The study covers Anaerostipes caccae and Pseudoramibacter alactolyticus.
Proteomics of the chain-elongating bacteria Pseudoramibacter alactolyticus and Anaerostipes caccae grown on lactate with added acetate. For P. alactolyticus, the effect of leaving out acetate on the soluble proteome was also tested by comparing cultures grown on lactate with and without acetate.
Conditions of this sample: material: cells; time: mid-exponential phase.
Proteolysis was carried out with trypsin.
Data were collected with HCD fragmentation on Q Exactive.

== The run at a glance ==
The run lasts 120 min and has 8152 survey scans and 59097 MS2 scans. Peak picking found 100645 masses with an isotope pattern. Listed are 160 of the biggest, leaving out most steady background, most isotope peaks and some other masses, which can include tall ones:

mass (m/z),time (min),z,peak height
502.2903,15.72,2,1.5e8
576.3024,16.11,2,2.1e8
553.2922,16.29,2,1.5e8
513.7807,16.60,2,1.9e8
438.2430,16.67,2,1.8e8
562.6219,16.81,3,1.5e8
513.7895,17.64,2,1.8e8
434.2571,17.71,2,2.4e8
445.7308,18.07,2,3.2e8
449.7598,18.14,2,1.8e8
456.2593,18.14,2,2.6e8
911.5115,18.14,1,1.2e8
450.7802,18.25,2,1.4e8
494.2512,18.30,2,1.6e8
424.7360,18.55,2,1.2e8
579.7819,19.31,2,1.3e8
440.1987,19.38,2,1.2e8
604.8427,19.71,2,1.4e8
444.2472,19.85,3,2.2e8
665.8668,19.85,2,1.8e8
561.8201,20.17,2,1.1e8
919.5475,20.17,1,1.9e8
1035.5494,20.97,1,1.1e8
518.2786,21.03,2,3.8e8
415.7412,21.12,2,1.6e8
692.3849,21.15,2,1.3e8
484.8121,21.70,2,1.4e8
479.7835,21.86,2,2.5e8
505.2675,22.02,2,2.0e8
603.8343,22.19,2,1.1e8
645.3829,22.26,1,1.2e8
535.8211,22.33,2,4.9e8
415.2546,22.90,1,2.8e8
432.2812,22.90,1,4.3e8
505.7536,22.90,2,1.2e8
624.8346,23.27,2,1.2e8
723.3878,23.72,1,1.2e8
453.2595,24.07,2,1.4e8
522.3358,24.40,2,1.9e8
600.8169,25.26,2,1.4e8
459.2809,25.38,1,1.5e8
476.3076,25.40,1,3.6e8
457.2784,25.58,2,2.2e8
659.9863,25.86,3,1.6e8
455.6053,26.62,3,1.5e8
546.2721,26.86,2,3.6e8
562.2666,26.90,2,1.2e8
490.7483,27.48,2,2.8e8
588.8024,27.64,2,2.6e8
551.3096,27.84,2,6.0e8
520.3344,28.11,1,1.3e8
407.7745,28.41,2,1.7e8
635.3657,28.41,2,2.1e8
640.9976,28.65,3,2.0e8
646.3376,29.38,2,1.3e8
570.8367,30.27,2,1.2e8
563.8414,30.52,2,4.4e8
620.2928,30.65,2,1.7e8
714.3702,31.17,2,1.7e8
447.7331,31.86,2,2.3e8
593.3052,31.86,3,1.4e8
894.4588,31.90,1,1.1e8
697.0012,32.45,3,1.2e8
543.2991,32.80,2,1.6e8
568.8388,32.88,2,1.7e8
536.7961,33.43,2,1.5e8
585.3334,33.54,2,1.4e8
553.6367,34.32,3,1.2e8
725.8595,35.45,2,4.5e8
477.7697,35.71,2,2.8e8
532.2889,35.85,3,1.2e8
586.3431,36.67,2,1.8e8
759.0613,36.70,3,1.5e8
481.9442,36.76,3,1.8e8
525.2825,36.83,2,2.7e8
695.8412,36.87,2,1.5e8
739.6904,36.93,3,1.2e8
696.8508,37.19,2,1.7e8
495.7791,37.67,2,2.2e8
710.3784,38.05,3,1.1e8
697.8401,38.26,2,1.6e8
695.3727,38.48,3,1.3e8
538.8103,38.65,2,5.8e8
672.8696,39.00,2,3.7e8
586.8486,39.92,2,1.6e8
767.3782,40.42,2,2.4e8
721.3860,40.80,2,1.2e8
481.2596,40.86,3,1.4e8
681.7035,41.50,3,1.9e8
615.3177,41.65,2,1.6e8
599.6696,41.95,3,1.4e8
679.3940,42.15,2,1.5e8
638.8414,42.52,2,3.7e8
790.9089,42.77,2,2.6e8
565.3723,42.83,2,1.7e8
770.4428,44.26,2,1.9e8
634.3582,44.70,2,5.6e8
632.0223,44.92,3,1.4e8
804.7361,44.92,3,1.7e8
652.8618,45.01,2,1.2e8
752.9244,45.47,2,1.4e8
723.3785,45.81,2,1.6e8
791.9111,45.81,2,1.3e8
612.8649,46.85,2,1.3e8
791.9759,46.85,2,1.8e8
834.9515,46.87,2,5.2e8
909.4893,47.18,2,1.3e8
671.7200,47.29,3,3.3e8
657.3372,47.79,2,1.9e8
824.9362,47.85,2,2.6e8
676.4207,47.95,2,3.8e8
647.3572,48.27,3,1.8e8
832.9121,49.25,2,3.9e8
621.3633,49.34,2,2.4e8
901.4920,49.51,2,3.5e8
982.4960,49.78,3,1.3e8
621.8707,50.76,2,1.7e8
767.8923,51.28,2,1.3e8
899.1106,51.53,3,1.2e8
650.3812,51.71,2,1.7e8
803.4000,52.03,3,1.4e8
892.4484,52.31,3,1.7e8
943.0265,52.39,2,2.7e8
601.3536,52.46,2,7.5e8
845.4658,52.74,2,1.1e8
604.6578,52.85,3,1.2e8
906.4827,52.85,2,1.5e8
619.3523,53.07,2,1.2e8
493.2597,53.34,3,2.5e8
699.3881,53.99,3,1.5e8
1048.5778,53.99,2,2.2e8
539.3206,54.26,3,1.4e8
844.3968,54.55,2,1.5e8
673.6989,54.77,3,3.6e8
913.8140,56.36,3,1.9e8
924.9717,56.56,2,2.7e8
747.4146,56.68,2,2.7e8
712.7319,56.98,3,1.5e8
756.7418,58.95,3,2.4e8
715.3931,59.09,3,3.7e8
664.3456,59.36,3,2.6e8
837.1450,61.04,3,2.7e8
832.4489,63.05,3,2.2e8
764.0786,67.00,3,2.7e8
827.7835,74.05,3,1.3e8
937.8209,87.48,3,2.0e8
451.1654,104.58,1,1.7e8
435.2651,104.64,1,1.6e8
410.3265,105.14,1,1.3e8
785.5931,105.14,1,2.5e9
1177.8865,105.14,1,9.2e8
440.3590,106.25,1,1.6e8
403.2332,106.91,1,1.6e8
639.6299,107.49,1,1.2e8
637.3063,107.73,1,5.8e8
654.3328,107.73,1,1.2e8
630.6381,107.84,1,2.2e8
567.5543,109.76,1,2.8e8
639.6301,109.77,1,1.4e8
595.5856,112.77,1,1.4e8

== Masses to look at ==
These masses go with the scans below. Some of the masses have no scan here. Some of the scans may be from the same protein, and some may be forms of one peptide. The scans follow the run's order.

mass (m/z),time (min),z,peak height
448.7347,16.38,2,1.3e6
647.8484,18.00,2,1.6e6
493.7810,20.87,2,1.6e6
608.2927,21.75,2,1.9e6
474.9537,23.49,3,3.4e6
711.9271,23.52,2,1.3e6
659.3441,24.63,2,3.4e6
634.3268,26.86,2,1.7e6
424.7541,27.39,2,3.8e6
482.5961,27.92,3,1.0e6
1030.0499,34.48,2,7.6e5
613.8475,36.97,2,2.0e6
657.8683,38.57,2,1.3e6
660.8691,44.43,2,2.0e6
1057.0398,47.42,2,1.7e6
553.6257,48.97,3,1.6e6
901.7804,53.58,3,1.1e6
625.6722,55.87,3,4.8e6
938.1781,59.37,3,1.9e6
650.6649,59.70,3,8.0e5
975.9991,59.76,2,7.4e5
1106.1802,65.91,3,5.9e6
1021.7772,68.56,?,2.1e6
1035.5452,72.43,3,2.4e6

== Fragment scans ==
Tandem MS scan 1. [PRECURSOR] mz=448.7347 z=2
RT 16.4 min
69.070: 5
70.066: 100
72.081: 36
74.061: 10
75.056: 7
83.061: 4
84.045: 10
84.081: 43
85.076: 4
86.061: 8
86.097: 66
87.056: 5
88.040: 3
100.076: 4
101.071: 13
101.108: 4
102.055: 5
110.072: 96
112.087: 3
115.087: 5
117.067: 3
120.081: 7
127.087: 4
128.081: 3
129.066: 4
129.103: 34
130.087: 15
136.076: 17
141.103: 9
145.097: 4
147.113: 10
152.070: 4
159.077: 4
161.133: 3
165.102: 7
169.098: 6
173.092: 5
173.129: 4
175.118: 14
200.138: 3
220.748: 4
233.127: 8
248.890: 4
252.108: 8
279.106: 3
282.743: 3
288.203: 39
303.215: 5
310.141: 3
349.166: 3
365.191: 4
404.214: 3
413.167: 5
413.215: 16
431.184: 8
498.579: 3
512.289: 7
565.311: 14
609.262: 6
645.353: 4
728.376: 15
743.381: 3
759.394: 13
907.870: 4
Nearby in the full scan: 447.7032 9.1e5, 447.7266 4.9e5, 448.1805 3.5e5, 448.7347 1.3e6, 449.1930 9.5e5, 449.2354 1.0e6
Call: HNIEDIR, 70%; alternatively APYFDRK, 10%
Fragment ions under the best match: 175.118 -> y1 | 288.203 -> y2 | 645.353 -> y5 | 759.394 -> y6 | 252.108 -> b2 | 365.191 -> b3 | 609.262 -> b5 | 84.045 -> Imm-E-H2O | 86.097 -> Imm-L/I | 87.056 -> Imm-N | 88.040 -> Imm-D | 102.055 -> Imm-E | 110.072 -> Imm-H | 112.087 -> Imm-R-NH3

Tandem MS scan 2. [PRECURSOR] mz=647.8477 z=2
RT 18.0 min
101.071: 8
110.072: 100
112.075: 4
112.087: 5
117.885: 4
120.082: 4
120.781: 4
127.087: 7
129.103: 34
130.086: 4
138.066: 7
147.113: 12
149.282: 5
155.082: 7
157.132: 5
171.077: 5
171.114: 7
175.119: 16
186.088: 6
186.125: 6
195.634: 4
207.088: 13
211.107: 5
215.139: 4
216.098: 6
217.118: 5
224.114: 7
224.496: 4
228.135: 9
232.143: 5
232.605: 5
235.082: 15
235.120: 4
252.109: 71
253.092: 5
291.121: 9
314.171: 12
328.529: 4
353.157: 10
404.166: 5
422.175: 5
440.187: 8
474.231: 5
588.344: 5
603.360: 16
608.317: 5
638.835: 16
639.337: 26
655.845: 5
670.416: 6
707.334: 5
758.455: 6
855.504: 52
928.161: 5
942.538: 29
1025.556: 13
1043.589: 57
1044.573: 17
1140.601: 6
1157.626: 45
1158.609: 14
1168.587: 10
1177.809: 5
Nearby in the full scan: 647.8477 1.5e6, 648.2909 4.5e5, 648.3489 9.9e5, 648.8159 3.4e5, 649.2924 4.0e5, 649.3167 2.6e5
Call: HNTSPVATAALGR, 99%
Fragment ions: 175.119 -> y1 | 232.143 -> y2 | 588.344 -> y6 | 758.455 -> y8 | 855.504 -> y9 | 942.538 -> y10 | 1043.589 -> y11 | 1157.626 -> y12 | 252.109 -> b2 | 353.157 -> b3 | 440.187 -> b4 | 1140.601 -> y12-NH3 | 235.082 -> b2-NH3 | 422.175 -> b4-H2O | 224.114 -> a2 | 638.835 -> precursor-H2O++ | 639.337 -> precursor-NH3++ | 171.114 -> int VA | 216.098 -> int NT | 110.072 -> Imm-H | 112.087 -> Imm-R-NH3

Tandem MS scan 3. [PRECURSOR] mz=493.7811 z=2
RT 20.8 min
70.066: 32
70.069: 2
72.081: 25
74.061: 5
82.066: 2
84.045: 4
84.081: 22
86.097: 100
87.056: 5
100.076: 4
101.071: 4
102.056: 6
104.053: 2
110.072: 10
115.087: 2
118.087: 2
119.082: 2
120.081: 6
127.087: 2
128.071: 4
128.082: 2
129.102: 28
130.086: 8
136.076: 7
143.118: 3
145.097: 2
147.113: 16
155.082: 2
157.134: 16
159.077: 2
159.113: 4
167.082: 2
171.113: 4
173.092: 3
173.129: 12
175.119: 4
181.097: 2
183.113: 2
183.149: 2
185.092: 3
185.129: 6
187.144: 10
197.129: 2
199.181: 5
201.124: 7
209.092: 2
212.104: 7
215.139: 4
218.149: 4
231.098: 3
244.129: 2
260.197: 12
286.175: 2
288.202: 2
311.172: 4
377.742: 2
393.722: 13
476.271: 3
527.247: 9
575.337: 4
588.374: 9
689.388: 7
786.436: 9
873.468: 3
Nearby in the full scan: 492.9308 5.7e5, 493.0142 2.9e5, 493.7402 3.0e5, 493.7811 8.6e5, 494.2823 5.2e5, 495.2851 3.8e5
Call: LSPNVTDIK, 99%
Fragment ions: 147.113 -> y1 | 260.197 -> y2 | 476.271 -> y4 | 575.337 -> y5 | 689.388 -> y6 | 786.436 -> y7 | 393.722 -> y7++ | 873.468 -> y8 | 201.124 -> b2 | 129.102 -> y1-H2O | 130.086 -> y1-NH3 | 183.113 -> b2-H2O | 173.129 -> a2 | 167.082 -> int SP-H2O | 185.092 -> int SP | 212.104 -> int PN | 311.172 -> int PNV | 527.247 -> int PNVTD | 70.066 -> Imm-P | 72.081 -> Imm-V | 74.061 -> Imm-T | 84.081 -> Imm-K-NH3 | 86.097 -> Imm-L/I | 87.056 -> Imm-N

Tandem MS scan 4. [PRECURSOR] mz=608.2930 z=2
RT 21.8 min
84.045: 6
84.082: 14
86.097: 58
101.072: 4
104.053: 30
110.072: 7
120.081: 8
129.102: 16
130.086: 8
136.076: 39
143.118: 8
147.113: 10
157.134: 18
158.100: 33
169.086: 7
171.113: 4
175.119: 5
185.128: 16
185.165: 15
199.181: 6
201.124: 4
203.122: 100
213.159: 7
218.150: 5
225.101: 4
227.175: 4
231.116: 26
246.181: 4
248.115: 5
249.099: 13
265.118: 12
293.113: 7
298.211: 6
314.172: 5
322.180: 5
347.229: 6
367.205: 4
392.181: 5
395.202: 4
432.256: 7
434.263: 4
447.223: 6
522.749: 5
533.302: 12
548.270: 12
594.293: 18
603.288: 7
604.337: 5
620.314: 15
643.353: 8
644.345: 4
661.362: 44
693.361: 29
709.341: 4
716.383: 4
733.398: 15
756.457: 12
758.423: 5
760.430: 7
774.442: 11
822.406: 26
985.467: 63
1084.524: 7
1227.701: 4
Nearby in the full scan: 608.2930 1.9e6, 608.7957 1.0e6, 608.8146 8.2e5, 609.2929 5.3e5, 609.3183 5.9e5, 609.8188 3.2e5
Call: MVYEVC[Carbamidomethyl]STVK, 99%
Fragment ions: 147.113 -> y1 | 246.181 -> y2 | 347.229 -> y3 | 434.263 -> y4 | 594.293 -> y5 | 693.361 -> y6 | 822.406 -> y7 | 985.467 -> y8 | 231.116 -> b2 | 129.102 -> y1-H2O | 130.086 -> y1-NH3 | 203.122 -> a2 | 201.124 -> int TV | 265.118 -> int YE-CO | 293.113 -> int YE | 392.181 -> int VYE | 84.045 -> Imm-E-H2O | 84.082 -> Imm-K-NH3 | 104.053 -> Imm-M | 136.076 -> Imm-Y

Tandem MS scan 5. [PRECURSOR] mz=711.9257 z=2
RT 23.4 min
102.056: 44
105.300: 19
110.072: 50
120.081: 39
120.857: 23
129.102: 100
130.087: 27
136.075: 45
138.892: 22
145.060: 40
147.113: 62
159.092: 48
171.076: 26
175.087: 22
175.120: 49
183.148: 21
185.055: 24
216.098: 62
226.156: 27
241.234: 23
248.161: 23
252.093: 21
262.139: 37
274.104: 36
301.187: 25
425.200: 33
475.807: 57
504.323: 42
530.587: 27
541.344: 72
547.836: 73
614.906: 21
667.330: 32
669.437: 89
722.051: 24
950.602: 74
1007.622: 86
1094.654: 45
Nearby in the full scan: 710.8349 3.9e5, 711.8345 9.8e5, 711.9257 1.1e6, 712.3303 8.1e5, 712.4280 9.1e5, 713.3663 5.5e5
Call: TGGLSGPAIKPVAVR, 99%
Fragment ions: 175.120 -> y1 | 541.344 -> y5 | 669.437 -> y6 | 950.602 -> y9 | 475.807 -> y9++ | 1007.622 -> y10 | 504.323 -> y10++ | 1094.654 -> y11 | 547.836 -> y11++ | 216.098 -> b3 | 145.060 -> int SG

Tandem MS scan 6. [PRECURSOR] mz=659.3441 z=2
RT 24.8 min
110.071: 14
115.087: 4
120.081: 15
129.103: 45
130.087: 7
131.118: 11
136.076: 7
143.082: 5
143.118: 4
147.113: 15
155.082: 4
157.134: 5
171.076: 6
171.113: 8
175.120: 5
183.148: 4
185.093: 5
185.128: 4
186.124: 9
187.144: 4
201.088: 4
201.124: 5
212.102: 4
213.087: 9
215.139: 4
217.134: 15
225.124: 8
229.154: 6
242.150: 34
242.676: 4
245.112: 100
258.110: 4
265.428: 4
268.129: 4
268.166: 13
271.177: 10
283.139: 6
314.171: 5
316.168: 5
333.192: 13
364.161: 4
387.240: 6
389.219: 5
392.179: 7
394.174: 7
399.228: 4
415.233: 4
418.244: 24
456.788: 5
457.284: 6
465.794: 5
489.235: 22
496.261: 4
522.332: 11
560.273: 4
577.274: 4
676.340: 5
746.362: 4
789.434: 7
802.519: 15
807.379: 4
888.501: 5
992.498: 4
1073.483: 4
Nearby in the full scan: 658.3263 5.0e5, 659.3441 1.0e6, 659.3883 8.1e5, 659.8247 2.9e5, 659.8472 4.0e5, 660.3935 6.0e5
Call: EAGATVIVNVC[Carbamidomethyl]GK, 90%
Fragment ions: 147.113 -> y1 | 364.161 -> y3 | 577.274 -> y5 | 676.340 -> y6 | 789.434 -> y7 | 888.501 -> y8 | 201.088 -> b2 | 258.110 -> b3 | 129.103 -> y1-H2O | 130.087 -> y1-NH3 | 186.124 -> y2-H2O

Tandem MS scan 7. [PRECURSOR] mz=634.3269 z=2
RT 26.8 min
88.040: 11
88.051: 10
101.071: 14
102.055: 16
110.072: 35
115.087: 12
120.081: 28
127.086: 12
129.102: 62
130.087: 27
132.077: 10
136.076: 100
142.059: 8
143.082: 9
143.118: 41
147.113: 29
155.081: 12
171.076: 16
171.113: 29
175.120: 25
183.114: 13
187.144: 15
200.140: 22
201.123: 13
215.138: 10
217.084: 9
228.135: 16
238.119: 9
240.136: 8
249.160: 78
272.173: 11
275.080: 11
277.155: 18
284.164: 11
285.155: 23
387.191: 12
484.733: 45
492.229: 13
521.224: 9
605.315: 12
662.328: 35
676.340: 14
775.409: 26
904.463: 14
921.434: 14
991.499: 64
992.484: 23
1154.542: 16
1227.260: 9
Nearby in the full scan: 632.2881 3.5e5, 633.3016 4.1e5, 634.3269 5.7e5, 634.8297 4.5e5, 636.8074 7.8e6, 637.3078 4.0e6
Call: LYSELGLSEEK, 99%
Fragment ions: 147.113 -> y1 | 492.229 -> y4 | 605.315 -> y5 | 662.328 -> y6 | 775.409 -> y7 | 904.463 -> y8 | 991.499 -> y9 | 1154.542 -> y10 | 277.155 -> b2 | 992.484 -> b9 | 129.102 -> y1-H2O | 130.087 -> y1-NH3 | 387.191 -> y3-H2O | 249.160 -> a2 | 143.118 -> int LG-CO | 171.113 -> int LG | 183.114 -> int LS-H2O | 201.123 -> int LS | 217.084 -> int SE | 102.055 -> Imm-E | 136.076 -> Imm-Y

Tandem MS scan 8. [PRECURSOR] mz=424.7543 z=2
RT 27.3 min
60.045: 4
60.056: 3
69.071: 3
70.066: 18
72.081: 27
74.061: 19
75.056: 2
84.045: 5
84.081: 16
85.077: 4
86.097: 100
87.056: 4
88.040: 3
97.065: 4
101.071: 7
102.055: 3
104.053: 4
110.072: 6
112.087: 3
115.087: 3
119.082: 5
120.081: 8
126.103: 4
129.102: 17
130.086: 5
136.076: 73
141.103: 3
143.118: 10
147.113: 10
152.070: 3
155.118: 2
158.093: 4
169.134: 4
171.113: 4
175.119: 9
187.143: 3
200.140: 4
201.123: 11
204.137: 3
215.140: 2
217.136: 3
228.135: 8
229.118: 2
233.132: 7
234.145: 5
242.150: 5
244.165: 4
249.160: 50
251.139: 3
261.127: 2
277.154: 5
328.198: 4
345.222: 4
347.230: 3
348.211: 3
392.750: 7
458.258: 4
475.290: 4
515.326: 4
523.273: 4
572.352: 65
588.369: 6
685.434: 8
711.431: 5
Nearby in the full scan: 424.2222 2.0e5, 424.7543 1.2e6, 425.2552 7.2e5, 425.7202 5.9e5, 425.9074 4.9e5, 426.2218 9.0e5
Call: YIGGILGR, 95%
Fragment ions: 175.119 -> y1 | 345.222 -> y3 | 515.326 -> y5 | 572.352 -> y6 | 685.434 -> y7 | 277.154 -> b2 | 158.093 -> y1-NH3 | 328.198 -> y3-NH3 | 249.160 -> a2 | 143.118 -> int IG-CO | 171.113 -> int IG | 228.135 -> int IGG | 86.097 -> Imm-L/I | 112.087 -> Imm-R-NH3 | 136.076 -> Imm-Y

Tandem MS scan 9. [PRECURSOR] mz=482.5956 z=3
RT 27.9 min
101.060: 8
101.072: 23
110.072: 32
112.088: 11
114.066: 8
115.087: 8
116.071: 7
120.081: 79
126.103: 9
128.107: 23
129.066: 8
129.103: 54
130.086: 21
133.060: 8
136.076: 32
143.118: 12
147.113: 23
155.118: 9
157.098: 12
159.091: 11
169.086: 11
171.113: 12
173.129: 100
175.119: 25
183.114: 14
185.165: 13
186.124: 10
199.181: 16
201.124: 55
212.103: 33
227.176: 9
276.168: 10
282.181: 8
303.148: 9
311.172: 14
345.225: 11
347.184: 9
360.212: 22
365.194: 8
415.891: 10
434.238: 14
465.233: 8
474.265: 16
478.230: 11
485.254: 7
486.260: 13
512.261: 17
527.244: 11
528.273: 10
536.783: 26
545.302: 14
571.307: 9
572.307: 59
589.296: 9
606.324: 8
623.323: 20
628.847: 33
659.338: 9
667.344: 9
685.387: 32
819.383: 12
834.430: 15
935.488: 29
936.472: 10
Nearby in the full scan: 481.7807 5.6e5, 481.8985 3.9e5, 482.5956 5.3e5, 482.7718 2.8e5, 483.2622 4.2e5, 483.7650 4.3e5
Compared with scan 3, this peptide measures about 459.22 Da heavier. The peaks in common include that scan's b2 and y1. Shifted by that mass, divided by the ion's charge: scan 3's y4 to 935.488 (y8 here), y7++ to 623.323 (y11++ here).
Call: LSPNVTDIKEMAK, 99%
Fragment ions: 147.113 -> y1 | 478.230 -> y4 | 606.324 -> y5 | 360.212 -> y6++ | 834.430 -> y7 | 935.488 -> y8 | 623.323 -> y11++ | 415.891 -> y11+++ | 201.124 -> b2 | 129.103 -> y1-H2O | 130.086 -> y1-NH3 | 589.296 -> y5-NH3 | 183.114 -> b2-H2O | 173.129 -> a2 | 311.172 -> int PNV | 527.244 -> int PNVTD
Likely also present: HVQFFQNAEGLR, 3+, precursor 482.58. Ions: 175.119 -> y1 | 345.225 -> y3 | 365.194 -> b3 | 474.265 -> y4 | 512.261 -> b4 | 545.302 -> y5

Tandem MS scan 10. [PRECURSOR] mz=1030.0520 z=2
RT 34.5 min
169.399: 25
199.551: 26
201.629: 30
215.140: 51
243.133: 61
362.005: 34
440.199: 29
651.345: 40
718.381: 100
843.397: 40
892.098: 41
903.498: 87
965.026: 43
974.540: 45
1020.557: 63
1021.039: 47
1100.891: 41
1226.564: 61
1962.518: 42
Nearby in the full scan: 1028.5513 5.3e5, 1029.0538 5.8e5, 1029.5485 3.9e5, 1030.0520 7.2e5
Call: no confident match

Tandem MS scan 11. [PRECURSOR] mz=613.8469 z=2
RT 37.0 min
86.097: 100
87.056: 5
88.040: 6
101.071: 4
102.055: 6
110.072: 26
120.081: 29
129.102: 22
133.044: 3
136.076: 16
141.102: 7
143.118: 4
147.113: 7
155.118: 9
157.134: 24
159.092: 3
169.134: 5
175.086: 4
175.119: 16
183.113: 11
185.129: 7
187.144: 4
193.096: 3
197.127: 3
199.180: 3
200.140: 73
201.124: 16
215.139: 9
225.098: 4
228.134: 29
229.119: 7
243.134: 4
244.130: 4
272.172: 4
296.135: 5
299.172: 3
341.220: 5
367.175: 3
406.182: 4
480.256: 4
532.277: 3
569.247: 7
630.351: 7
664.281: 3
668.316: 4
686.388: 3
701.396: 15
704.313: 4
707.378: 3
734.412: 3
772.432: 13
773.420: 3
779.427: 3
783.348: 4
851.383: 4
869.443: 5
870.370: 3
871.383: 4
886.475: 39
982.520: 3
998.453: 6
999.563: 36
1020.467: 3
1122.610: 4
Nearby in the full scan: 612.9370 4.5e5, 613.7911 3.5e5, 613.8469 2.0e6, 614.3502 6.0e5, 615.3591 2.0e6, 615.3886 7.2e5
Call: NILNAANEVIR, 99%
Fragment ions: 175.119 -> y1 | 630.351 -> y5 | 701.396 -> y6 | 772.432 -> y7 | 886.475 -> y8 | 999.563 -> y9 | 228.134 -> b2 | 341.220 -> b3 | 869.443 -> y8-NH3 | 87.056 -> a1 | 200.140 -> a2 | 201.124 -> int EV-CO | 229.119 -> int EV | 299.172 -> int LNA | 86.097 -> Imm-L/I | 102.055 -> Imm-E

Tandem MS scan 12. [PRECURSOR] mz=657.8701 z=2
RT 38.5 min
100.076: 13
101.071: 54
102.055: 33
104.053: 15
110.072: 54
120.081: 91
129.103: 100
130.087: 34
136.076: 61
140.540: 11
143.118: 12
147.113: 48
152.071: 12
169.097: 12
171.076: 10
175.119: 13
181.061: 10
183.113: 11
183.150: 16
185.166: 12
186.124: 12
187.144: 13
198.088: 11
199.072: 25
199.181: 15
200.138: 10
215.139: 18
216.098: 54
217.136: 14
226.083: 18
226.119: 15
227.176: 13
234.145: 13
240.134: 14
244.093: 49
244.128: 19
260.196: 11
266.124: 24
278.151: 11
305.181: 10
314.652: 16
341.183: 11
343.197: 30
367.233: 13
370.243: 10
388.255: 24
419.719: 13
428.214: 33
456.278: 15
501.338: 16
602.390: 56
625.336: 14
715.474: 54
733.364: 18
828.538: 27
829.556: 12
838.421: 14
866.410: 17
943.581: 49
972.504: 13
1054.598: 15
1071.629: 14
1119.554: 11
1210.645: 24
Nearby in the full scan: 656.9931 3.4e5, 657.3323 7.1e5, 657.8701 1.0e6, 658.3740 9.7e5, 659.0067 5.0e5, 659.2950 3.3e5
Call: NEQDLITLQIK, 99%
Fragment ions: 147.113 -> y1 | 260.196 -> y2 | 388.255 -> y3 | 501.338 -> y4 | 602.390 -> y5 | 715.474 -> y6 | 943.581 -> y8 | 1071.629 -> y9 | 244.093 -> b2 | 129.103 -> y1-H2O | 130.087 -> y1-NH3 | 370.243 -> y3-H2O | 1054.598 -> y9-NH3 | 226.083 -> b2-H2O | 216.098 -> a2 | 343.197 -> int TLQ | 456.278 -> int ITLQ | 101.071 -> Imm-Q | 102.055 -> Imm-E

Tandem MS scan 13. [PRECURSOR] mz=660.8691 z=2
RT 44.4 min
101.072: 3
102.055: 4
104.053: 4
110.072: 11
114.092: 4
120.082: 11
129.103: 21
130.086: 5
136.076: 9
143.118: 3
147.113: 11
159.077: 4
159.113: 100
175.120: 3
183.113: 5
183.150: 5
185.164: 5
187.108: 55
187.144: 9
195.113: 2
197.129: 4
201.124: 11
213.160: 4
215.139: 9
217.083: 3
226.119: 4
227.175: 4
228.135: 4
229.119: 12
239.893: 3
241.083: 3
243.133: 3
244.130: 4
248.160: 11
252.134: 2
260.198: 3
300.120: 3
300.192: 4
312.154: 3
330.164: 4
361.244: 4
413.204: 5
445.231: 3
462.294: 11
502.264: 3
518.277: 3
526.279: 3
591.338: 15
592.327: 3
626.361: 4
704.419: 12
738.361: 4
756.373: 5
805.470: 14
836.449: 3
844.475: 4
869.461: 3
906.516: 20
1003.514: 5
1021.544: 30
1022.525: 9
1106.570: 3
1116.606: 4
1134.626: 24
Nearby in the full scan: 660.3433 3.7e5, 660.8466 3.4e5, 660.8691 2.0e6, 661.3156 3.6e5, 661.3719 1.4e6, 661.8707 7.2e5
Call: SVLDTTIETITK, 99%
Fragment ions: 147.113 -> y1 | 248.160 -> y2 | 361.244 -> y3 | 462.294 -> y4 | 591.338 -> y5 | 704.419 -> y6 | 805.470 -> y7 | 906.516 -> y8 | 1021.544 -> y9 | 1134.626 -> y10 | 187.108 -> b2 | 300.192 -> b3 | 129.103 -> y1-H2O | 130.086 -> y1-NH3 | 502.264 -> y9-H2O++ | 1116.606 -> y10-H2O | 159.113 -> a2 | 185.164 -> int VL-CO | 187.144 -> int TI-CO | 197.129 -> int TI-H2O | 201.124 -> int LD-CO | 213.160 -> int VL | 215.139 -> int TI | 217.083 -> int DT | 229.119 -> int LD | 243.133 -> int IE | 312.154 -> int LDT-H2O | 330.164 -> int LDT | 445.231 -> int TTIE | 102.055 -> Imm-E

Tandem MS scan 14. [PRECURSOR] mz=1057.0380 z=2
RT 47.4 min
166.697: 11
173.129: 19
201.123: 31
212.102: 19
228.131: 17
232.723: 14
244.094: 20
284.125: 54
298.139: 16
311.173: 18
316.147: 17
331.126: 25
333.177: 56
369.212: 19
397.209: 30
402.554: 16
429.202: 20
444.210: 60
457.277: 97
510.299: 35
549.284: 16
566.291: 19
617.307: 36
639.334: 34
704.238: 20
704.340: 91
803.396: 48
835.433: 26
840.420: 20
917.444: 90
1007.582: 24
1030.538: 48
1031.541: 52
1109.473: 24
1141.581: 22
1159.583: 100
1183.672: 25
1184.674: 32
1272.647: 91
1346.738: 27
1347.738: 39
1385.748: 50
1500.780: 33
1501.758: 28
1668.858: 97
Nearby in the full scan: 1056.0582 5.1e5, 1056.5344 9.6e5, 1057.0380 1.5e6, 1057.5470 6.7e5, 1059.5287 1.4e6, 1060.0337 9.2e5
Call: LSDQPADLLEINVSC[Carbamidomethyl]PNVK with an M+1 precursor, 99%
Fragment ions: 457.277 -> y4 | 617.307 -> y5 | 704.340 -> y6 | 803.396 -> y7 | 917.444 -> y8 | 1030.538 -> y9 | 1159.583 -> y10 | 1272.647 -> y11 | 1385.748 -> y12 | 1500.780 -> y13 | 1668.858 -> y15 | 201.123 -> b2 | 316.147 -> b3 | 444.210 -> b4 | 840.420 -> b8 | 1141.581 -> y10-H2O | 298.139 -> b3-H2O | 173.129 -> a2 | 212.102 -> int PN | 244.094 -> int DQ | 284.125 -> int PAD | 311.173 -> int PNV | 331.126 -> int SDQ | 397.209 -> int PADL | 639.334 -> int PADLLE | 1031.541 -> y9 M+1

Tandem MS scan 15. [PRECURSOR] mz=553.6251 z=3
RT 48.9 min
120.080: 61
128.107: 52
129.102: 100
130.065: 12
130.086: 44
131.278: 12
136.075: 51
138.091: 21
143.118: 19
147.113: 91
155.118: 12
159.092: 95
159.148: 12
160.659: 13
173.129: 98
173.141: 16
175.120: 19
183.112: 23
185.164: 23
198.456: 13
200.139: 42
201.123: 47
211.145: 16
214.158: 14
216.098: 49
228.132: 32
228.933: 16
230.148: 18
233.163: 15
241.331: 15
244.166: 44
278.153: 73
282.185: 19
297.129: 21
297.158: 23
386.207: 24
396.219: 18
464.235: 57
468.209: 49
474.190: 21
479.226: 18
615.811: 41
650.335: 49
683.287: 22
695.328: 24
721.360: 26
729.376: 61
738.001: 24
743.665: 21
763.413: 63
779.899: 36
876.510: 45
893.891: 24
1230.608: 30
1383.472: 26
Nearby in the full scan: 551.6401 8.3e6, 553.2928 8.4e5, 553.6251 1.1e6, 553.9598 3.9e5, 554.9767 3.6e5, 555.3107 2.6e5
Call: VTNLGC[Carbamidomethyl]HILSVWMK with an M+1 precursor, 99%
Fragment ions: 147.113 -> y1 | 278.153 -> y2 | 464.235 -> y3 | 650.335 -> y5 | 763.413 -> y6 | 876.510 -> y7 | 1230.608 -> y10 | 615.811 -> y10++ | 729.376 -> y12++ | 779.899 -> y13++ | 201.123 -> b2 | 129.102 -> y1-H2O | 130.086 -> y1-NH3 | 183.112 -> b2-H2O | 297.158 -> b3-H2O | 173.129 -> a2 | 200.139 -> int NL-CO | 216.098 -> int TN | 228.132 -> int NL | 386.207 -> int TNLG | 159.092 -> Imm-W

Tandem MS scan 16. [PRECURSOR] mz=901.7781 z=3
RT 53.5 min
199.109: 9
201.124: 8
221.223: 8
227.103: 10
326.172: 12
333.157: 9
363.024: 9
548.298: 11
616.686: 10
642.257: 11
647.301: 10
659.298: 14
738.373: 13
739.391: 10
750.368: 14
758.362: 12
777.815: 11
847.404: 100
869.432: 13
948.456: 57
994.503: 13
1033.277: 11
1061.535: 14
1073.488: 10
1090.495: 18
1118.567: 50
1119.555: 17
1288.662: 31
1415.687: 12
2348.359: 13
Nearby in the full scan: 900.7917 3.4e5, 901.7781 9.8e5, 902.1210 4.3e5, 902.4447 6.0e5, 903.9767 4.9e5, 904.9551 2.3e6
Call: unknown

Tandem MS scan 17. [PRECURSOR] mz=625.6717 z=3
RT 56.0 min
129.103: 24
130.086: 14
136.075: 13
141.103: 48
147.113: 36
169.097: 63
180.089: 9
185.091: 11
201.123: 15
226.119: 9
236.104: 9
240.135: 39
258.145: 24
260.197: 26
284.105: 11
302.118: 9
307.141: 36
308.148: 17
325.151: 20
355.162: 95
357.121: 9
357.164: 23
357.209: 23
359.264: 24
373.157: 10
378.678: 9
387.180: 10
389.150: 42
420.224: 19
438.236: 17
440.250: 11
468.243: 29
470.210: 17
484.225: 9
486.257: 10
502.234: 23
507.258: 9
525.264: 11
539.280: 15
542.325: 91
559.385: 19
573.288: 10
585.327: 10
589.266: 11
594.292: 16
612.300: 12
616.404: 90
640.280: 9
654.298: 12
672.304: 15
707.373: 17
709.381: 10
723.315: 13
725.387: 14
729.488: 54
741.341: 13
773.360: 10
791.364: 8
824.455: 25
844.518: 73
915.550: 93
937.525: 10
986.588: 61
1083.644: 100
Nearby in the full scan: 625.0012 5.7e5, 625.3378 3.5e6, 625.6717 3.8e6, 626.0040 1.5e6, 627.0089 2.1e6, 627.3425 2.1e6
Call: unassigned

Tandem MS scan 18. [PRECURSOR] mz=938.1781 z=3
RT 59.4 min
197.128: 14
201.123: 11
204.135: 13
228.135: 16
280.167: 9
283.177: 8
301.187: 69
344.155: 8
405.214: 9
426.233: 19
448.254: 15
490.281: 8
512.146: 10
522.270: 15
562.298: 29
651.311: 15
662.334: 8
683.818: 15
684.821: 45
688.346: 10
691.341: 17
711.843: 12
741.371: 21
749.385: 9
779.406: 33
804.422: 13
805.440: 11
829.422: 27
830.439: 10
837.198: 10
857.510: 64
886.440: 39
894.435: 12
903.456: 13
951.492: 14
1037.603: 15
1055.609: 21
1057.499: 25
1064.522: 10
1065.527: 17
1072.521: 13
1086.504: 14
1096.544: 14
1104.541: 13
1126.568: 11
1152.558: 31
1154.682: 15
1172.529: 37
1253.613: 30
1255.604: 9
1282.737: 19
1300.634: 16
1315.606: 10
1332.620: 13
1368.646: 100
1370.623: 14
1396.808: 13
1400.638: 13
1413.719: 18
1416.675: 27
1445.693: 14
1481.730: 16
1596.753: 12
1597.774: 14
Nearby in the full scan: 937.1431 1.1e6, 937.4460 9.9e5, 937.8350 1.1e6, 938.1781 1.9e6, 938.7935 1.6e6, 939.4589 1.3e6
Call: KLTVSTNLPTVQLYTSNFLEGGFPGK with an M+1 precursor, 99%
Fragment ions: 204.135 -> y2 | 301.187 -> y3 | 448.254 -> y4 | 562.298 -> y6 | 691.341 -> y7 | 804.422 -> y8 | 951.492 -> y9 | 1065.527 -> y10 | 1152.558 -> y11 | 1253.613 -> y12 | 1416.675 -> y13 | 829.422 -> y15++ | 857.510 -> b8 | 1055.609 -> b10 | 1154.682 -> b11 | 1282.737 -> b12 | 283.177 -> y3-H2O | 1037.603 -> b10-H2O | 405.214 -> int QLY | 426.233 -> int TNLP

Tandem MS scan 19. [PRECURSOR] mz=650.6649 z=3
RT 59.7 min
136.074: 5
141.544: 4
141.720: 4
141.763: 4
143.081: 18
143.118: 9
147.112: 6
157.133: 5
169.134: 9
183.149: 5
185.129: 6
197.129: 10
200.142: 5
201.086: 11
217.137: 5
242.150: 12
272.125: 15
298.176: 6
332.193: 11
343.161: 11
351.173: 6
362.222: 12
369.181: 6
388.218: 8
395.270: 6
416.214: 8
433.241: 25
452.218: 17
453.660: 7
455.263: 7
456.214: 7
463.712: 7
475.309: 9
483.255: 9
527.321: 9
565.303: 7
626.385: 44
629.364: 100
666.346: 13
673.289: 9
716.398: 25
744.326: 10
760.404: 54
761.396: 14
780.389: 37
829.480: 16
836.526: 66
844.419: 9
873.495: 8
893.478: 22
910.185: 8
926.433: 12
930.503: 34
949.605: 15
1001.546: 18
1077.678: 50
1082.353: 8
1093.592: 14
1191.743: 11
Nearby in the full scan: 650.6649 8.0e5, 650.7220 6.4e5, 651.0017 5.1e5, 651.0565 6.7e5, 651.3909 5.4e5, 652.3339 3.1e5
Call: AAEAAGSDALSLINTLTGM[Oxidation]K, 90%
Fragment ions: 147.112 -> y1 | 351.173 -> y3 | 452.218 -> y4 | 565.303 -> y5 | 666.346 -> y6 | 780.389 -> y7 | 893.478 -> y8 | 1093.592 -> y10 | 143.081 -> b2 | 272.125 -> b3 | 343.161 -> b4 | 673.289 -> b8 | 744.326 -> b9 | 388.218 -> y4-CH4SO | 716.398 -> y7-CH4SO | 829.480 -> y8-CH4SO | 926.433 -> b11-H2O
Likely also present: KIGIDVPILAGIMPVTNAK, 3+, precursor 650.72. Ions: 332.193 -> y3 | 433.241 -> y4 | 527.321 -> b5 | 626.385 -> b6 | 629.364 -> y6 | 760.404 -> y7 | 836.526 -> b8 | 930.503 -> y9 | 949.605 -> b9 | 1001.546 -> y10

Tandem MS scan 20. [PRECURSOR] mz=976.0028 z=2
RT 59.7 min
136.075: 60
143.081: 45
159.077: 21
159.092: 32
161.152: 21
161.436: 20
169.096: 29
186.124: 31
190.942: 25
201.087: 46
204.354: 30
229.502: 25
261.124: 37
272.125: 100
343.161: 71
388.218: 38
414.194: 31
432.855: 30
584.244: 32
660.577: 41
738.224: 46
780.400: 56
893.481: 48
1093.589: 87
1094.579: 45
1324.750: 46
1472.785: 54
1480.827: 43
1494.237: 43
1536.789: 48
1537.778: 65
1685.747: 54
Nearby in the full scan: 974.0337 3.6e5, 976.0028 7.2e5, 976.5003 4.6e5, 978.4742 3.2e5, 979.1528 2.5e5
Call: AAEAAGSDALSLINTLTGM[Oxidation]K with an M+1 precursor, 90%
Fragment ions: 780.400 -> y7 | 893.481 -> y8 | 1093.589 -> y10 | 1536.789 -> y15 | 143.081 -> b2 | 272.125 -> b3 | 343.161 -> b4 | 414.194 -> b5 | 388.218 -> y4-CH4SO | 1472.785 -> y15-CH4SO

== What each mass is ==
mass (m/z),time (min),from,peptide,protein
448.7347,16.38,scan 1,HNIEDIR (uncertain),"pyrD, if the peptide is right"
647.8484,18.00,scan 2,HNTSPVATAALGR,hslO
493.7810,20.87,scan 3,LSPNVTDIK,pyrD
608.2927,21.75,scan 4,MVYEVC[Carbamidomethyl]STVK,pyrD
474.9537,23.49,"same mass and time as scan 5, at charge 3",TGGLSGPAIKPVAVR,pyrD
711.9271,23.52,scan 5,TGGLSGPAIKPVAVR,pyrD
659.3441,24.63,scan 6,EAGATVIVNVC[Carbamidomethyl]GK,pyrD
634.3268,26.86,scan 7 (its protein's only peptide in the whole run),LYSELGLSEEK,Respiratory-chain NADH dehydrogenase 24 Kd subunit (B0MDG0) (rests on one peptide)
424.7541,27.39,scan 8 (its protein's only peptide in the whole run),YIGGILGR,Aldose 1-epimerase (B0MBI0) (rests on one peptide)
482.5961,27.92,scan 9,LSPNVTDIKEMAK,pyrD
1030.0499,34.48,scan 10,unlabelled,-
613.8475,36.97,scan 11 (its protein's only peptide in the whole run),NILNAANEVIR,ATP-dependent DNA helicase (B0MJ86) (rests on one peptide)
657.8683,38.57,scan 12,NEQDLITLQIK,hslO
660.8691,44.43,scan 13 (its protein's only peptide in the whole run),SVLDTTIETITK,Chain length determinant protein (B0M9A9) (rests on one peptide)
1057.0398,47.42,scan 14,LSDQPADLLEINVSC[Carbamidomethyl]PNVK with an M+1 precursor,pyrD
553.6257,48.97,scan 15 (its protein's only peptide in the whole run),VTNLGC[Carbamidomethyl]HILSVWMK with an M+1 precursor,Aldose 1-epimerase (B0MBI0) (rests on one peptide)
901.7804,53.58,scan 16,unlabelled,-
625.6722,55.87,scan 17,unlabelled,-
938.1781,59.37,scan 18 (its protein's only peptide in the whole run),KLTVSTNLPTVQLYTSNFLEGGFPGK with an M+1 precursor,Aldose 1-epimerase (B0MBI0) (rests on one peptide)
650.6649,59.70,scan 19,AAEAAGSDALSLINTLTGM[Oxidation]K,pyrD
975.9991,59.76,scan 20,AAEAAGSDALSLINTLTGM[Oxidation]K with an M+1 precursor,pyrD
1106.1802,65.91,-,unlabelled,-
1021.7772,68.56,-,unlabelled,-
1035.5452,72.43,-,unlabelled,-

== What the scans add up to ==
- Scans 2 and 12: 2 peptides of 33 kDa chaperonin (hslO, B0MIZ7, Anaerostipes caccae). These scans cover residues 33-45 and 59-69 of its 295 residues.
- Scans 3, 4, 5, 6, 9, 14, 19 and 20: 7 peptides of Dihydroorotate dehydrogenase (pyrD, B0MGQ9, Anaerostipes caccae). These scans cover residues 90-102, 114-132, 164-196 and 210-234 of its 300 residues. Scan 1 may belong here too.
- Scans 8, 15 and 18: 3 peptides of Aldose 1-epimerase (ANACAC_01001, B0MBI0, Anaerostipes caccae). These scans cover residues 29-42, 67-74 and 265-290 of its 342 residues.